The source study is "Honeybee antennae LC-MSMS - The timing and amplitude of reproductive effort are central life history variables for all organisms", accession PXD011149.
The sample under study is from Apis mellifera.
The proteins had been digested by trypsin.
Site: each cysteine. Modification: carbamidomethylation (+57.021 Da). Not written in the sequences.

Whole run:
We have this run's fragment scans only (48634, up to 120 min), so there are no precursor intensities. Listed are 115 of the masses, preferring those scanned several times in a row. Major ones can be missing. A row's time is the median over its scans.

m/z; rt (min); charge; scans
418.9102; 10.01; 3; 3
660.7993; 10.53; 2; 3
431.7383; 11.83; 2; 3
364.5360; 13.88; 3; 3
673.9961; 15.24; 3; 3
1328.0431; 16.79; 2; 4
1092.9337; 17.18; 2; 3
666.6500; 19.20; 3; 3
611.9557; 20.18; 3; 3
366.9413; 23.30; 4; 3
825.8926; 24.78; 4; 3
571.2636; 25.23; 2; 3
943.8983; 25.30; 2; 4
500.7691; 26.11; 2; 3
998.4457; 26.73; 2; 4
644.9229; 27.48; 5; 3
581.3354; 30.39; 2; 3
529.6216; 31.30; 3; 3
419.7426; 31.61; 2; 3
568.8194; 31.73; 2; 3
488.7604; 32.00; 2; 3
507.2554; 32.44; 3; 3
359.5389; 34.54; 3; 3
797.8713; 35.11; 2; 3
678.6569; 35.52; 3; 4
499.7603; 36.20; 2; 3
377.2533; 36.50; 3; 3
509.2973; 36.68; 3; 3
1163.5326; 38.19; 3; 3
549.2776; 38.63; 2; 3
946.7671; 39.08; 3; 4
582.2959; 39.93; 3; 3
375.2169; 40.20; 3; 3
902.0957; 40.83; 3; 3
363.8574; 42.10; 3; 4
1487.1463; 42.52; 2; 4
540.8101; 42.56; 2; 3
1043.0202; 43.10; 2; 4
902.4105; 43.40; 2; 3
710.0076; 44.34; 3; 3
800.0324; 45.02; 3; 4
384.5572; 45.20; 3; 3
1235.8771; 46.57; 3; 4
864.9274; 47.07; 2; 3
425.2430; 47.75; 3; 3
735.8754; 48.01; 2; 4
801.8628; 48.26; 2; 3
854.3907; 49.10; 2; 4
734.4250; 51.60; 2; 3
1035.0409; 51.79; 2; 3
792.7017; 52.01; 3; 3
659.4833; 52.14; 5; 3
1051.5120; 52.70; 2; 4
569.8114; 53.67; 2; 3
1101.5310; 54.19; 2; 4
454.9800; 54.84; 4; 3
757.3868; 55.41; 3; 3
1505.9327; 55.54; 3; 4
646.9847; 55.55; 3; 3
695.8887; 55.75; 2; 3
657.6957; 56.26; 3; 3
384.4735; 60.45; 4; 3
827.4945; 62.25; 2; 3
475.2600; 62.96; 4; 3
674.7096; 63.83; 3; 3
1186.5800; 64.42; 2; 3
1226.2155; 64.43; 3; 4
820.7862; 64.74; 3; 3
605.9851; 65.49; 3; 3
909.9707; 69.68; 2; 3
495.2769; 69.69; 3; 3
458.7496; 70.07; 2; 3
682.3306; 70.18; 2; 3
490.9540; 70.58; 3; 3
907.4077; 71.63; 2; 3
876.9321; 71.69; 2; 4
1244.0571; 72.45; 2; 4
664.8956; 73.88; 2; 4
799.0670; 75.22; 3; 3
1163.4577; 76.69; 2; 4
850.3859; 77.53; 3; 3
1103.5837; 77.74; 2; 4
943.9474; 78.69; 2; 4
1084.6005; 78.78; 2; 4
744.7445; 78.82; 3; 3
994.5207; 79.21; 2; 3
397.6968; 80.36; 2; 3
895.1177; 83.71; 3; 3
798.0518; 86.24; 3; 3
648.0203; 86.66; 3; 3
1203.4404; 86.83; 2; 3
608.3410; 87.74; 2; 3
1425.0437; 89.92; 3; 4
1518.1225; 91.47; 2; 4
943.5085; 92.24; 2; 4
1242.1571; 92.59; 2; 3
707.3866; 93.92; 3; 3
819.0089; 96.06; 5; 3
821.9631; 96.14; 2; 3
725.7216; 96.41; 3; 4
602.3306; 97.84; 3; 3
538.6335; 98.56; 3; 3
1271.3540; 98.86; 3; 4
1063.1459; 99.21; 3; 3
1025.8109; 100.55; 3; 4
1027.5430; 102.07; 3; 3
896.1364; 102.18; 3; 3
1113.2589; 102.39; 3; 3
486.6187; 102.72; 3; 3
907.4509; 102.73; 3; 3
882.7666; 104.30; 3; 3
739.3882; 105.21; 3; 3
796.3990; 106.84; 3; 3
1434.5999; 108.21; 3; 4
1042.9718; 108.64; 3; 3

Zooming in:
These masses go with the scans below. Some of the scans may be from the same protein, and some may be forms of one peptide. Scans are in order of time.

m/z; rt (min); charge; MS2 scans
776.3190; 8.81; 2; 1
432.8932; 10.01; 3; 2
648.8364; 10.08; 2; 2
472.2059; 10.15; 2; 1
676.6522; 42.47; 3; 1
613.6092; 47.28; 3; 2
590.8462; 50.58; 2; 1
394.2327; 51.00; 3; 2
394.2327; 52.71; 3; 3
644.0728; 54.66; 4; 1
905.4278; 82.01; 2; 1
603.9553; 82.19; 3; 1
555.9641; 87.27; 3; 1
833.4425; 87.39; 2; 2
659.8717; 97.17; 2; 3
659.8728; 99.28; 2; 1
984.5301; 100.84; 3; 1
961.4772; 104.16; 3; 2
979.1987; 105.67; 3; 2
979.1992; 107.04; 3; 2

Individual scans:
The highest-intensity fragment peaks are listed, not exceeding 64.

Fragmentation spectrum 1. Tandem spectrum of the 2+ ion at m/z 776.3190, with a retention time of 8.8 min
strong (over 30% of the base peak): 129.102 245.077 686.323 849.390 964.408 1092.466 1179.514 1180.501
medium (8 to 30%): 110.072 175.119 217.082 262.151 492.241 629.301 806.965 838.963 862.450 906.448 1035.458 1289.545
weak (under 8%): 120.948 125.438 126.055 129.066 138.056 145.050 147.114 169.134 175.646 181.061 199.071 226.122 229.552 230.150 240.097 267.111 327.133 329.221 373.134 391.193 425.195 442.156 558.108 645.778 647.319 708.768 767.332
Ion assignments:
y1 175.119
y2 262.151
y3 391.193
y4 492.241
y5 629.301
y6 686.323
y7 849.390
y7(2+) 425.195
y8 964.408
y9 1035.458
y10 1092.466
y11 1179.514
b2 245.077
b3 373.134
y12-H2O 1289.545
y12-NH3(2+) 645.778
b4-H2O 442.156
a2 217.082
GA internal 129.066
imm(H) 110.072
Call: DEQSGADYGHTESR
How sure: 99%
Protein: Pro-resilin (LOC409176, A0A7M7GQP0)

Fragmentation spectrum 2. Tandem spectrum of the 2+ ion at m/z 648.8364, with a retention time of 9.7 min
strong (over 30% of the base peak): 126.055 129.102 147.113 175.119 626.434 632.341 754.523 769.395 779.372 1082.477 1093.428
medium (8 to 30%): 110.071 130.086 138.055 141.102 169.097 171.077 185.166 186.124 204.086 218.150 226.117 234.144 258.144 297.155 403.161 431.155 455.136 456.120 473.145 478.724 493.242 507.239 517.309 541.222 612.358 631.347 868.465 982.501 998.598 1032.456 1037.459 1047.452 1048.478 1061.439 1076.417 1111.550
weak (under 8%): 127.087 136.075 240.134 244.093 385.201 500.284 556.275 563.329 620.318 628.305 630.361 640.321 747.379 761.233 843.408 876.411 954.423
Ion assignments:
y1 175.119
y4 517.309
y5 632.341
y6 769.395
y6(2+) 385.201
y7 868.465
y8 982.501
y9 1111.550
y9(2+) 556.275
b2 186.124
y4-NH3 500.284
b2-NH3 169.097
b3-H2O 297.155
parent-NH3(2+) 640.321
imm(H) 110.071
Call: GKENVHDTIQR
How sure: 99%
Protein: Cytochrome P450 9e2 (408452, A0A7M7R6F2)

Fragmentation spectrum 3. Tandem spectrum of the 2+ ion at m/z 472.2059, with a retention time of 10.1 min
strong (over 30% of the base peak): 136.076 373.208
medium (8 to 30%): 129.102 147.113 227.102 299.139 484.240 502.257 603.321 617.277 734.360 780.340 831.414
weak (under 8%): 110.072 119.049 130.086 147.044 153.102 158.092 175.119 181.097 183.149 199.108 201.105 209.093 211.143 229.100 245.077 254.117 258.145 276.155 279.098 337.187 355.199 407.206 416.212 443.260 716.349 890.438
Ion assignments:
y1 147.113
y2 276.155
y3 373.208
y5 617.277
y6 780.340
y1-H2O 129.102
y1-NH3 130.086
y2-H2O 258.145
y3-H2O 355.199
y4-H2O 484.240
a2 299.139
EP-CO internal 199.108
EP-H2O internal 209.093
EP internal 227.102
DE internal 245.077
YD internal 279.098
imm(Y) 136.076
Call: YYDEPEK
How sure: 99%
Protein: Cytochrome P450 9e2 (408452, A0A7M7R6F2)

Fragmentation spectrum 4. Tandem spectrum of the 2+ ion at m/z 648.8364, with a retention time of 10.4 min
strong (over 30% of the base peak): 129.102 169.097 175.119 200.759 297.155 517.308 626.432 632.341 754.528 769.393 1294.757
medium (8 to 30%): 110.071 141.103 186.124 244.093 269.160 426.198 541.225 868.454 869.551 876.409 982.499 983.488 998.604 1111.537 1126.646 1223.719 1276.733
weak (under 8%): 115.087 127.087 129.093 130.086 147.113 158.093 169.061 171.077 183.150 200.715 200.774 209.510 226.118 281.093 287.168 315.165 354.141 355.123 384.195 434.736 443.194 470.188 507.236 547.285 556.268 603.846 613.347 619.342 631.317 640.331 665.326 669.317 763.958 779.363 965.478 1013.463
Same precursor as scan 2. Shared peaks include scan 2's y1, y4, y5, y6, y7, y8, y9 and y9(2+).
Ion assignments:
y1 175.119
y4 517.308
y5 632.341
y6 769.393
y7 868.454
y7(2+) 434.736
y8 982.499
y9 1111.537
y9(2+) 556.268
b2 186.124
b3 315.165
b6 665.326
y1-NH3 158.093
y8-NH3 965.478
b2-NH3 169.097
b3-H2O 297.155
a3 287.168
parent-NH3(2+) 640.331
EN internal 244.093
HDT internal 354.141
imm(H) 110.071
Call: GKENVHDTIQR
How sure: 99%
Protein: Cytochrome P450 9e2 (408452, A0A7M7R6F2)

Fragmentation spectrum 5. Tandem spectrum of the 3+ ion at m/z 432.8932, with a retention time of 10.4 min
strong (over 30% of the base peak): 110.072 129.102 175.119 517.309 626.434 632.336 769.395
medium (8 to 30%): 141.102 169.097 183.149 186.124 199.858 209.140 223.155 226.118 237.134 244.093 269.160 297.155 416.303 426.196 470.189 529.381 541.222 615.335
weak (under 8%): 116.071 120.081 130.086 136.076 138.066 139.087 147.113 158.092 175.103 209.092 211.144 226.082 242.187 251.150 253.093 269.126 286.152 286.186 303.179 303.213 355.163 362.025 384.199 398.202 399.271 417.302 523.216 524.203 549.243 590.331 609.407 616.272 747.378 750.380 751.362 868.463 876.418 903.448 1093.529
Same neutral mass as scan 2, at another charge. Recurring here: that scan's b2, y1, y4, y5, y6 and y7.
Ion assignments:
y1 175.119
y2 303.179
y4 517.309
y5 632.336
y6 769.395
y7 868.463
b2 186.124
y1-NH3 158.092
y2-NH3 286.152
y9-H2O 1093.529
b2-NH3 169.097
b3-H2O 297.155
imm(H) 110.072
Call: GKENVHDTIQR
How sure: 99%
Protein: Cytochrome P450 9e2 (408452, A0A7M7R6F2)

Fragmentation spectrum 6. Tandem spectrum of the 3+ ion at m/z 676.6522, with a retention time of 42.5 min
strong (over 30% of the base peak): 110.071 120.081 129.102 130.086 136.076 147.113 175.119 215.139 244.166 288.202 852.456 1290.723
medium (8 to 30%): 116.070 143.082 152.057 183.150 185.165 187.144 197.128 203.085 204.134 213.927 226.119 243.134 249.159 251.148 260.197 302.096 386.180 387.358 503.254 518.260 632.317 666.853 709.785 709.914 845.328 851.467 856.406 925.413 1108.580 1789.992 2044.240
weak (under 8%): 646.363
Ion assignments: none made
Call: unassigned

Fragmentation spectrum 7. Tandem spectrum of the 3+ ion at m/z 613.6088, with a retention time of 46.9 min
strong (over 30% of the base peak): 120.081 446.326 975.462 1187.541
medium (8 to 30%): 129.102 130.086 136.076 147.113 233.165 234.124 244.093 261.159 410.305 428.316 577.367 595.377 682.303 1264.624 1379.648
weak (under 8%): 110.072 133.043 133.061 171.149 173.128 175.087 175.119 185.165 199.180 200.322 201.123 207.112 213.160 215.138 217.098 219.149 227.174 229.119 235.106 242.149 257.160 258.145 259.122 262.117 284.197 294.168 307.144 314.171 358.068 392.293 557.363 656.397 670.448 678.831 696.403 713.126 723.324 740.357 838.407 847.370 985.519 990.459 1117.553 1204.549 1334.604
Ion assignments:
y1 147.113
y2 307.144
y5 682.303
y6 838.407
y7 975.462
y9 1187.541
y10 1334.604
b2 262.117
y1-H2O 129.102
y1-NH3 130.086
y11-NH3(2+) 723.324
a2 234.124
imm(H) 110.072
imm(F) 120.081
imm(C(cam)) 133.043
Call: NFDQFPDHRPMFCK
How sure: 99%
Protein: Cytochrome P450 9e2 (408452, A0A7M7R6F2)

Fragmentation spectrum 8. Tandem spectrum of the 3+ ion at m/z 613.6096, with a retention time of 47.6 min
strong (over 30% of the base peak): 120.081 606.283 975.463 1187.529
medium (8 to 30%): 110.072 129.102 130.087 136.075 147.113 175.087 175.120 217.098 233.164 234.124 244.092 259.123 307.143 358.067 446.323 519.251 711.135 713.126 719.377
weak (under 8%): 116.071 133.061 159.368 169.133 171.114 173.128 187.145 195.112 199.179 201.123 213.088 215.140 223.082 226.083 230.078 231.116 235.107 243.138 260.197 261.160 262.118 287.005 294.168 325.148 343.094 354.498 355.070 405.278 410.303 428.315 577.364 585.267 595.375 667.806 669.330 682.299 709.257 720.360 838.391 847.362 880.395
The same precursor as scan 7. The peaks in common include scan 7's b2, y1, y2, y5, y6, y7 and y9.
Ion assignments:
y1 147.113
y2 307.143
y5 682.299
y6 838.391
y7 975.463
y9 1187.529
y10(2+) 667.806
b2 262.118
y1-H2O 129.102
y1-NH3 130.087
y9-H2O(2+) 585.267
a2 234.124
PD internal 213.088
DQ internal 244.092
HR internal 294.168
imm(H) 110.072
imm(F) 120.081
Call: NFDQFPDHRPMFCK
How sure: 99%
Protein: Cytochrome P450 9e2 (408452, A0A7M7R6F2)

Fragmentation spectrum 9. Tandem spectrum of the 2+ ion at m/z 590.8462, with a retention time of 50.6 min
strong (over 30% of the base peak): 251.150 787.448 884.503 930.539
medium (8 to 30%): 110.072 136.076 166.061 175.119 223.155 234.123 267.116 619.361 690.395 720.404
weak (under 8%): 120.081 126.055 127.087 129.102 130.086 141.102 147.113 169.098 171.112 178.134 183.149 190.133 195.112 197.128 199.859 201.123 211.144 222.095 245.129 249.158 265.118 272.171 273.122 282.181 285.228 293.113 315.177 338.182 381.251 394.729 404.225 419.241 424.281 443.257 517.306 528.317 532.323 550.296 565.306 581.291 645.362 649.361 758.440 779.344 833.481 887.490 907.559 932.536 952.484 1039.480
Ion assignments:
y1 175.119
y4 550.296
y5 649.361
y6 720.404
y7 833.481
y8 930.539
b2 251.150
b5 532.323
y2-NH3 273.122
a2 223.155
PIA internal 282.181
PIAV internal 381.251
PIAVF internal 528.317
imm(H) 110.072
imm(F) 120.081
Call: LHPIAVFIDR
How sure: 99%
Protein: Cytochrome P450 9e2 (408452, A0A7M7R6F2)
Likely co-fragmented peptide: MYPPASILMR/2 at m/z 589.81, with y3 419.241, y5 619.361, y6 690.395, y7 787.448, y8 884.503

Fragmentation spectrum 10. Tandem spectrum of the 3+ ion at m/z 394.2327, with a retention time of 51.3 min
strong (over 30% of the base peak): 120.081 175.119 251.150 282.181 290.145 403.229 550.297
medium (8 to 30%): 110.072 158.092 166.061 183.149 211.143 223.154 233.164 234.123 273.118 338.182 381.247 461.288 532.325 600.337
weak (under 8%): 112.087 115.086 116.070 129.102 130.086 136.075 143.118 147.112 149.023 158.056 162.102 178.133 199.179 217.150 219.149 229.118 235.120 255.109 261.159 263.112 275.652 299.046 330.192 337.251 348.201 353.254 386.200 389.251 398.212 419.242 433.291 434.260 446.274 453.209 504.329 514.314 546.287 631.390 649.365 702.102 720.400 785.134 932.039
The same neutral mass as scan 9, at another charge. Shared peaks include scan 9's b2, b5, y1, y4, y5 and y6.
Ion assignments:
y1 175.119
y2 290.145
y3 403.229
y4 550.297
y4(2+) 275.652
y5 649.365
y6 720.400
b2 251.150
b3 348.201
b4 461.288
b5 532.325
b6 631.390
b8(2+) 446.274
y1-NH3 158.092
y2-NH3 273.118
y3-NH3 386.200
b3-H2O 330.192
b5-H2O 514.314
a2 223.154
a4 433.291
a5 504.329
PI-CO internal 183.149
PI internal 211.143
ID internal 229.118
FI-CO internal 233.164
HP internal 235.120
FI internal 261.159
PIA internal 282.181
PIAV internal 381.247
HPIA internal 419.242
imm(H) 110.072
imm(R-NH3) 112.087
imm(F) 120.081
Call: LHPIAVFIDR
How sure: 99%
Protein: Cytochrome P450 9e2 (408452, A0A7M7R6F2)

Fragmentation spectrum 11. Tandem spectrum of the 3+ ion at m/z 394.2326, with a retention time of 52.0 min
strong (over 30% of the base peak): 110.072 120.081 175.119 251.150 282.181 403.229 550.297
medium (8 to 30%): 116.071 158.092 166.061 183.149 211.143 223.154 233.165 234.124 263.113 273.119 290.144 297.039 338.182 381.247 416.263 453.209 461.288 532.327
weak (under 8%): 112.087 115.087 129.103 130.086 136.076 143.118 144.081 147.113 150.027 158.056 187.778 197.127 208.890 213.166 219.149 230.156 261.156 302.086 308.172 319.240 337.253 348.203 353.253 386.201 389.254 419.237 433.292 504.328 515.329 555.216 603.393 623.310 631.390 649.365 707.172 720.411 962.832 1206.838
The same precursor as scan 10. Shared peaks include that scan's b4, b5, b6, y1, y2, y3, y4 and y5.
Ion assignments:
y1 175.119
y2 290.144
y3 403.229
y4 550.297
y5 649.365
b2 251.150
b3 348.203
b4 461.288
b5 532.327
b6 631.390
y1-NH3 158.092
y2-NH3 273.119
y3-NH3 386.201
a2 223.154
a4 433.292
a5 504.328
a6 603.393
PI-CO internal 183.149
PI internal 211.143
PIA internal 282.181
PIAV internal 381.247
HPIA internal 419.237
imm(H) 110.072
imm(R-NH3) 112.087
imm(F) 120.081
Call: LHPIAVFIDR
How sure: 99%
Protein: Cytochrome P450 9e2 (408452, A0A7M7R6F2)

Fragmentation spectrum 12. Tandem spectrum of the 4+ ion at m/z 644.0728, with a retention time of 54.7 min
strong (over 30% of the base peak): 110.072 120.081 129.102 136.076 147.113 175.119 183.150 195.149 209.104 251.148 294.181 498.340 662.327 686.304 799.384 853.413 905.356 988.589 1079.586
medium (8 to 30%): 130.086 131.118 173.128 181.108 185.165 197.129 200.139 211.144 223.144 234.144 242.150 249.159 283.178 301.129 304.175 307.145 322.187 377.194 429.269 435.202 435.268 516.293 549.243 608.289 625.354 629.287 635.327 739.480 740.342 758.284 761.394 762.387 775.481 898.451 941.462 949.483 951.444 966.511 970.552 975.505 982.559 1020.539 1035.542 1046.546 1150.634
Ion assignments:
y1 147.113
y2 307.145
y4 435.202
y5 549.243
y6 662.327
y7 761.394
y8 898.451
y1-H2O 129.102
y1-NH3 130.086
imm(H) 110.072
imm(Y) 136.076
Call: KYSYHSGQINGLVNNHVINGACK
How sure: 90%
Protein: Cytochrome P450 9e2 (408452, A0A7M7R6F2)

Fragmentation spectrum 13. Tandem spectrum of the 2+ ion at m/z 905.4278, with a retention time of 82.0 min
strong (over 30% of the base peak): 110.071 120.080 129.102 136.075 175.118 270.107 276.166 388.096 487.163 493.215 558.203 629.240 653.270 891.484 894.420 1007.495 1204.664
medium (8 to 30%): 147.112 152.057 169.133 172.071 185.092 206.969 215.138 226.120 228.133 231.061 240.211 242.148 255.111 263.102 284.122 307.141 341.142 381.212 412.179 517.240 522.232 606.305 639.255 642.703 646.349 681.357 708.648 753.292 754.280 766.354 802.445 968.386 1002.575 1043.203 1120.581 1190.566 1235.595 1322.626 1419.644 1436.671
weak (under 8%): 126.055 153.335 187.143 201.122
Ion assignments:
y1 175.118
y2 276.166
y4 522.232
y5 653.270
y6 766.354
y7 894.420
y8 1007.495
y9 1120.581
y10 1235.595
y11 1322.626
y12 1436.671
b2 172.071
b13 1419.644
b3-H2O 255.111
Call: NGTTNSDLIQLMMDTR
How sure: 99%
Protein: Cytochrome P450 9e2 (408452, A0A7M7R6F2)

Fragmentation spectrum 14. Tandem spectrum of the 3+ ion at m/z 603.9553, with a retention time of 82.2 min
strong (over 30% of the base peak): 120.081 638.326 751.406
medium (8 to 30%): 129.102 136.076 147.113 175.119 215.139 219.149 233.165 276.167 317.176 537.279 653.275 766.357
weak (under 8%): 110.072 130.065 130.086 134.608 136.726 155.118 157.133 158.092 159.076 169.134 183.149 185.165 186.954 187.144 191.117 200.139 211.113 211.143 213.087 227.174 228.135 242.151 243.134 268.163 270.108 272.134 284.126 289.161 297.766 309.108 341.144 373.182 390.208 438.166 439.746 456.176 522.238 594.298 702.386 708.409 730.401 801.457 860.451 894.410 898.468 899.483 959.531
The same neutral mass as scan 13, in a different charge state and at about the same time. Shared peaks include scan 13's y1, y2, y4, y5, y6 and y7.
Ion assignments:
y1 175.119
y2 276.167
y4 522.238
y5 653.275
y6 766.357
y7 894.410
y1-NH3 158.092
y3-H2O 373.182
Call: NGTTNSDLIQLMMDTR
How sure: 90%
Protein: Cytochrome P450 9e2 (408452, A0A7M7R6F2)

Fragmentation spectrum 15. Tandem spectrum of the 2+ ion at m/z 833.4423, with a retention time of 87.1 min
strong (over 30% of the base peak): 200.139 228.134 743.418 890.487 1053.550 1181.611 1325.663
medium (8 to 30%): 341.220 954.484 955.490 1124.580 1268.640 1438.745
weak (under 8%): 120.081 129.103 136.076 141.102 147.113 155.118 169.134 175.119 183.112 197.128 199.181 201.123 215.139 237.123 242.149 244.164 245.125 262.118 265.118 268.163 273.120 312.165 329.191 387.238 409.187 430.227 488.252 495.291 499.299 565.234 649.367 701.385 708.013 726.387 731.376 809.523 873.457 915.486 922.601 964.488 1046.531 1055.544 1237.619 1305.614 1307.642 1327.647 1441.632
Ion assignments:
y1 175.119
y3 329.191
y5 499.299
y7 743.418
y8 890.487
y9 1053.550
y10 1124.580
y11 1181.611
y12 1268.640
y13 1325.663
y14 1438.745
b2 228.134
b3 341.220
y3-NH3 312.165
y7-NH3 726.387
y8-NH3 873.457
y13-H2O 1307.642
a2 200.139
IGP internal 268.163
GSGA internal 273.120
imm(F) 120.081
imm(Y) 136.076
Call: NIIGSGAYFPFGIGPR
How sure: 99%
Protein: Cytochrome P450 9e2 (408452, A0A7M7R6F2)

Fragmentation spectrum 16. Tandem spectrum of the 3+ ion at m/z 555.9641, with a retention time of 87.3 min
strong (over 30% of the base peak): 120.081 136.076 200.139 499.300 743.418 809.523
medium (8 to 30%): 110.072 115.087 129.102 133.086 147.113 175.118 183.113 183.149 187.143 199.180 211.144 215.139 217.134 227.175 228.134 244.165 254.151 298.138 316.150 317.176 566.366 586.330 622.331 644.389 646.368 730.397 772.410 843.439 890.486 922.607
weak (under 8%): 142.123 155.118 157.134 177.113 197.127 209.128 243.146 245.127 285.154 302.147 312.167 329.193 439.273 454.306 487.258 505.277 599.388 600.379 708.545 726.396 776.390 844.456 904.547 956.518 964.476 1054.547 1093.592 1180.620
The same neutral mass as scan 15, at another charge and at about the same time. The peaks in common include that scan's b2, y1, y3, y5, y7 and y8.
Ion assignments:
y1 175.118
y3 329.193
y5 499.300
y6 646.368
y7 743.418
y8 890.486
b2 228.134
b8 776.390
y3-NH3 312.167
y7-NH3 726.396
a2 200.139
PFG internal 302.147
imm(F) 120.081
imm(Y) 136.076
Call: NIIGSGAYFPFGIGPR
How sure: 90%
Protein: Cytochrome P450 9e2 (408452, A0A7M7R6F2)

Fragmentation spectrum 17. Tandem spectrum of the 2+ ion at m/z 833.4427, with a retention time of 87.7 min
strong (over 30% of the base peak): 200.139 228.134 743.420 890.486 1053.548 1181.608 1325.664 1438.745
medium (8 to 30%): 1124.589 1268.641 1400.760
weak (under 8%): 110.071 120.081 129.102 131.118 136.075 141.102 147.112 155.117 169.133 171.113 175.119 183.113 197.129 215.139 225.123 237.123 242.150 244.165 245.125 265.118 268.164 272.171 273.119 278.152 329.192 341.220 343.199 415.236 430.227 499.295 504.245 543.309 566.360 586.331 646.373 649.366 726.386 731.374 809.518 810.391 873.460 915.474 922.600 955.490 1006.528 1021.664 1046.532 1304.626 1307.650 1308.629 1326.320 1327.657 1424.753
The same neutral mass as scan 16, at another charge and at about the same time. Recurring here: scan 16's b2, y1, y3, y5, y7 and y8.
Ion assignments:
y1 175.119
y2 272.171
y3 329.192
y5 499.295
y7 743.420
y8 890.486
y9 1053.548
y10 1124.589
y11 1181.608
y12 1268.641
y13 1325.664
y14 1438.745
b2 228.134
b3 341.220
y7-NH3 726.386
y8-NH3 873.460
y13-H2O 1307.650
y13-NH3 1308.629
a2 200.139
IG internal 171.113
IGP internal 268.164
GSGA internal 273.119
PFGI internal 415.236
imm(F) 120.081
imm(Y) 136.075
Call: NIIGSGAYFPFGIGPR
How sure: 99%
Protein: Cytochrome P450 9e2 (408452, A0A7M7R6F2)

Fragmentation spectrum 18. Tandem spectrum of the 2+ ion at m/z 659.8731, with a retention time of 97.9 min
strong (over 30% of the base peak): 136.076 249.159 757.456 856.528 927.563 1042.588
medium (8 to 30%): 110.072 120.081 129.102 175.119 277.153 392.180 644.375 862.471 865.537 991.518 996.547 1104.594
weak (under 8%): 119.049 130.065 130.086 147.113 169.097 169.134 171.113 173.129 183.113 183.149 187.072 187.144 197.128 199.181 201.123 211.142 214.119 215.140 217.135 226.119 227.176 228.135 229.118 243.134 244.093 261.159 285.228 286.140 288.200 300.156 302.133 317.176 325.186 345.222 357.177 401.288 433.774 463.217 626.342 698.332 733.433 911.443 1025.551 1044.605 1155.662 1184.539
Ion assignments:
y1 175.119
y2 288.200
y3 401.288
y5 644.375
y6 757.456
y7 856.528
y8 927.563
y9 1042.588
y10 1155.662
b2 277.153
b3 392.180
b4 463.217
y9-NH3 1025.551
a2 249.159
AV internal 171.113
DA internal 187.072
IL-CO internal 199.181
LD-CO internal 201.123
EI-CO internal 215.140
IL internal 227.176
IN internal 228.135
LD internal 229.118
EI internal 243.134
NE internal 244.093
DAV internal 286.140
LDA internal 300.156
INE internal 357.177
imm(Y) 136.076
Call: YLDAVINEILR
How sure: 99%
Protein: Cytochrome P450 9e2 (408452, A0A7M7R6F2)

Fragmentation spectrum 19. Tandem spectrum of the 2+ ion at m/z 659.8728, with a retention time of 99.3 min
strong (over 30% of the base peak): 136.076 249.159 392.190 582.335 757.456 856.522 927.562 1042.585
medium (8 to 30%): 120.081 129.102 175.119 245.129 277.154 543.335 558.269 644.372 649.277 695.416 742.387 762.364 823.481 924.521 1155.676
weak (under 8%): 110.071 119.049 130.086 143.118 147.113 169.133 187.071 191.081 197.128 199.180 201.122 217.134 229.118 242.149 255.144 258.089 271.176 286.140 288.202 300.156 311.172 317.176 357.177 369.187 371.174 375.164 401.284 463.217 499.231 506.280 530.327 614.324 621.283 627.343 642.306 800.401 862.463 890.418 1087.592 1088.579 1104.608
The same precursor as scan 18. The peaks in common include that scan's y2, y3, y5, y6, y7, y8, y9 and y10.
Ion assignments:
y1 175.119
y2 288.202
y3 401.284
y4 530.327
y5 644.372
y6 757.456
y7 856.522
y8 927.562
y9 1042.585
y10 1155.676
b2 277.154
b4 463.217
y2-NH3 271.176
y5-NH3 627.343
a2 249.159
DA internal 187.071
LD-CO internal 201.122
LD internal 229.118
DAV internal 286.140
LDA internal 300.156
INE internal 357.177
imm(Y) 136.076
Call: YLDAVINEILR
How sure: 99%
Protein: Cytochrome P450 9e2 (408452, A0A7M7R6F2)

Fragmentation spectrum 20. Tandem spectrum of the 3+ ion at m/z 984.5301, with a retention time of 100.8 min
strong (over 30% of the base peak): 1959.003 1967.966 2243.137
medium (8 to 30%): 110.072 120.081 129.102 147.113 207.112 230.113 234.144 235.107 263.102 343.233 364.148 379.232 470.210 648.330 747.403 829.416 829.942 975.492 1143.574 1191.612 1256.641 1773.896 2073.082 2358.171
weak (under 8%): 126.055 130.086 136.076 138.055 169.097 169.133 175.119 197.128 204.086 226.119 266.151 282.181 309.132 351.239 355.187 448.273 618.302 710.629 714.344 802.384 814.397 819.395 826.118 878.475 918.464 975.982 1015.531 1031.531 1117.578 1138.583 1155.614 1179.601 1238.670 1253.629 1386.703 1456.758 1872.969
Ion assignments:
y1 147.113
y3 343.233
b2 235.107
b3 364.148
y1-H2O 129.102
y1-NH3 130.086
a2 207.112
imm(F) 120.081
Call: SFELPPALPGDVPFTVKPGM[Oxidation]NVWIPVK
How sure: 55%
Protein: Cytochrome P450 9e2 (408452, A0A7M7R6F2), if the peptide is right

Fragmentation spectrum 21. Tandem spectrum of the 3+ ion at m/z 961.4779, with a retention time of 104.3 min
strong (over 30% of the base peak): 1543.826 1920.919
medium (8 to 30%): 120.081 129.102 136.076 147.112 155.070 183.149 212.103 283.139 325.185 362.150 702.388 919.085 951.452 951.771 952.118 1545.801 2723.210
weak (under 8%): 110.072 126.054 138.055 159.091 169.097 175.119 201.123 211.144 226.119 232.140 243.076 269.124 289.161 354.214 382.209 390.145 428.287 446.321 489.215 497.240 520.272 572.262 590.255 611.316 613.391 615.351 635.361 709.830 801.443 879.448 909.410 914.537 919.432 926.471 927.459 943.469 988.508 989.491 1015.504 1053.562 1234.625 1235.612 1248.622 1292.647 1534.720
Ion assignments: none made
Call: unknown

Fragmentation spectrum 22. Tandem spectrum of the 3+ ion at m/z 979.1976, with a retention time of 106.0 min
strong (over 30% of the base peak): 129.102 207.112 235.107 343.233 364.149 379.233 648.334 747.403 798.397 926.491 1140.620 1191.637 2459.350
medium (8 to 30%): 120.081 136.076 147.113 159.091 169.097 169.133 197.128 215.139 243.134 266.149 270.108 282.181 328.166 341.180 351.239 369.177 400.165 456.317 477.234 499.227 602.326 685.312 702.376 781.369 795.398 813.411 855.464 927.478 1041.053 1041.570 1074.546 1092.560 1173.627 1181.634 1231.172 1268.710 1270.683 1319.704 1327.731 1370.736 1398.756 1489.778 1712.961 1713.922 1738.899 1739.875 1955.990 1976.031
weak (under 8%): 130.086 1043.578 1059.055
Ion assignments:
y1 147.113
y3 343.233
y4 456.317
y9 1043.578
y10 1140.620
y11 1268.710
y15 1712.961
y23 2459.350
b2 235.107
b3 364.149
b4 477.234
b8 855.464
y1-H2O 129.102
y1-NH3 130.086
a2 207.112
PA internal 169.097
VP-CO internal 169.133
VP internal 197.128
EL-CO internal 215.139
EL internal 243.134
PPA internal 266.149
PGD internal 270.108
PAL internal 282.181
PGDV internal 369.177
LPPA internal 379.233
PGMN internal 400.165
PGMNVW internal 685.312
imm(F) 120.081
imm(W) 159.091
Call: SFELPPALPGDVPFTVKPGMNVWIPVK
How sure: 99%
Protein: Cytochrome P450 9e2 (408452, A0A7M7R6F2)

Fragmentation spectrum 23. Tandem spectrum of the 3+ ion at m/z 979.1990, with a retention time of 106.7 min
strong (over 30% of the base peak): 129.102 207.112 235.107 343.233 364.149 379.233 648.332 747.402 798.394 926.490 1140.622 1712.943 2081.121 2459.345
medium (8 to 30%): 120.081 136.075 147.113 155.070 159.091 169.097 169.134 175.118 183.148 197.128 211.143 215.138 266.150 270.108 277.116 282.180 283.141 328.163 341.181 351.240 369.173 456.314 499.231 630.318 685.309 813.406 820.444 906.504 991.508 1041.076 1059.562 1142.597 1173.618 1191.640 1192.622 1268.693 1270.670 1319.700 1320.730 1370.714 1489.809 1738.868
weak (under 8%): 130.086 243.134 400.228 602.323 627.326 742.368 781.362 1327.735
Same precursor as scan 22. Recurring here: that scan's b2, b3, y1, y3, y4, y10, y15 and y23.
Ion assignments:
y1 147.113
y3 343.233
y4 456.314
y10 1140.622
y15 1712.943
y16(2+) 906.504
y19 2081.121
y19(2+) 1041.076
y23 2459.345
b2 235.107
b3 364.149
b7 742.368
y1-H2O 129.102
y1-NH3 130.086
b10-H2O 991.508
a2 207.112
PA internal 169.097
VP-CO internal 169.134
LP-CO internal 183.148
VP internal 197.128
LP internal 211.143
EL-CO internal 215.138
EL internal 243.134
PPA internal 266.150
PGD internal 270.108
FE internal 277.116
PAL internal 282.180
PGDV internal 369.173
LPPA internal 379.233
PGMNV internal 499.231
PGMNVW internal 685.309
imm(F) 120.081
imm(W) 159.091
Call: SFELPPALPGDVPFTVKPGMNVWIPVK
How sure: 90%
Protein: Cytochrome P450 9e2 (408452, A0A7M7R6F2)

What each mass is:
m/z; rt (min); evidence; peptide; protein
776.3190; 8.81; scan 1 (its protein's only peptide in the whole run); DEQSGADYGHTESR; Pro-resilin (A0A7M7GQP0) (rests on one peptide)
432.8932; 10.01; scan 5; GKENVHDTIQR; Cytochrome P450 9e2 (A0A7M7R6F2)
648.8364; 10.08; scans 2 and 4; GKENVHDTIQR; Cytochrome P450 9e2 (A0A7M7R6F2)
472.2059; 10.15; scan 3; YYDEPEK; Cytochrome P450 9e2 (A0A7M7R6F2)
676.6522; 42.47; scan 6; unlabelled; -
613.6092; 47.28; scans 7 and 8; NFDQFPDHRPMFCK; Cytochrome P450 9e2 (A0A7M7R6F2)
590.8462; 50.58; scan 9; LHPIAVFIDR; Cytochrome P450 9e2 (A0A7M7R6F2)
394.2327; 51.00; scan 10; LHPIAVFIDR; Cytochrome P450 9e2 (A0A7M7R6F2)
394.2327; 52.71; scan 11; LHPIAVFIDR; Cytochrome P450 9e2 (A0A7M7R6F2)
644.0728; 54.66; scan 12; KYSYHSGQINGLVNNHVINGACK; Cytochrome P450 9e2 (A0A7M7R6F2)
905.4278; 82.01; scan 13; NGTTNSDLIQLMMDTR; Cytochrome P450 9e2 (A0A7M7R6F2)
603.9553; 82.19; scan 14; NGTTNSDLIQLMMDTR; Cytochrome P450 9e2 (A0A7M7R6F2)
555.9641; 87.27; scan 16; NIIGSGAYFPFGIGPR; Cytochrome P450 9e2 (A0A7M7R6F2)
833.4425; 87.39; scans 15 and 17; NIIGSGAYFPFGIGPR; Cytochrome P450 9e2 (A0A7M7R6F2)
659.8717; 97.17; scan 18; YLDAVINEILR; Cytochrome P450 9e2 (A0A7M7R6F2)
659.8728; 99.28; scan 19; YLDAVINEILR; Cytochrome P450 9e2 (A0A7M7R6F2)
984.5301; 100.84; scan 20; SFELPPALPGDVPFTVKPGM[Oxidation]NVWIPVK (uncertain); Cytochrome P450 9e2 (A0A7M7R6F2), if the peptide is right
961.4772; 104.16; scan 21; unlabelled; -
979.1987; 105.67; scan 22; SFELPPALPGDVPFTVKPGMNVWIPVK; Cytochrome P450 9e2 (A0A7M7R6F2)
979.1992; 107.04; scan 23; SFELPPALPGDVPFTVKPGMNVWIPVK; Cytochrome P450 9e2 (A0A7M7R6F2)

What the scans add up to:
- Scans 2, 3, 4, 5, 7, 8, 9, 10, 11, 12, 13, 14, 15, 16, 17, 18, 19, 22 and 23: 9 peptides of Cytochrome P450 9e2 (408452, A0A7M7R6F2). These scans cover residues 53-63, 99-112, 266-281, 357-377, 382-408, 416-422, 434-449 and 507-529 of its 532 residues. Scan 20 may belong here too.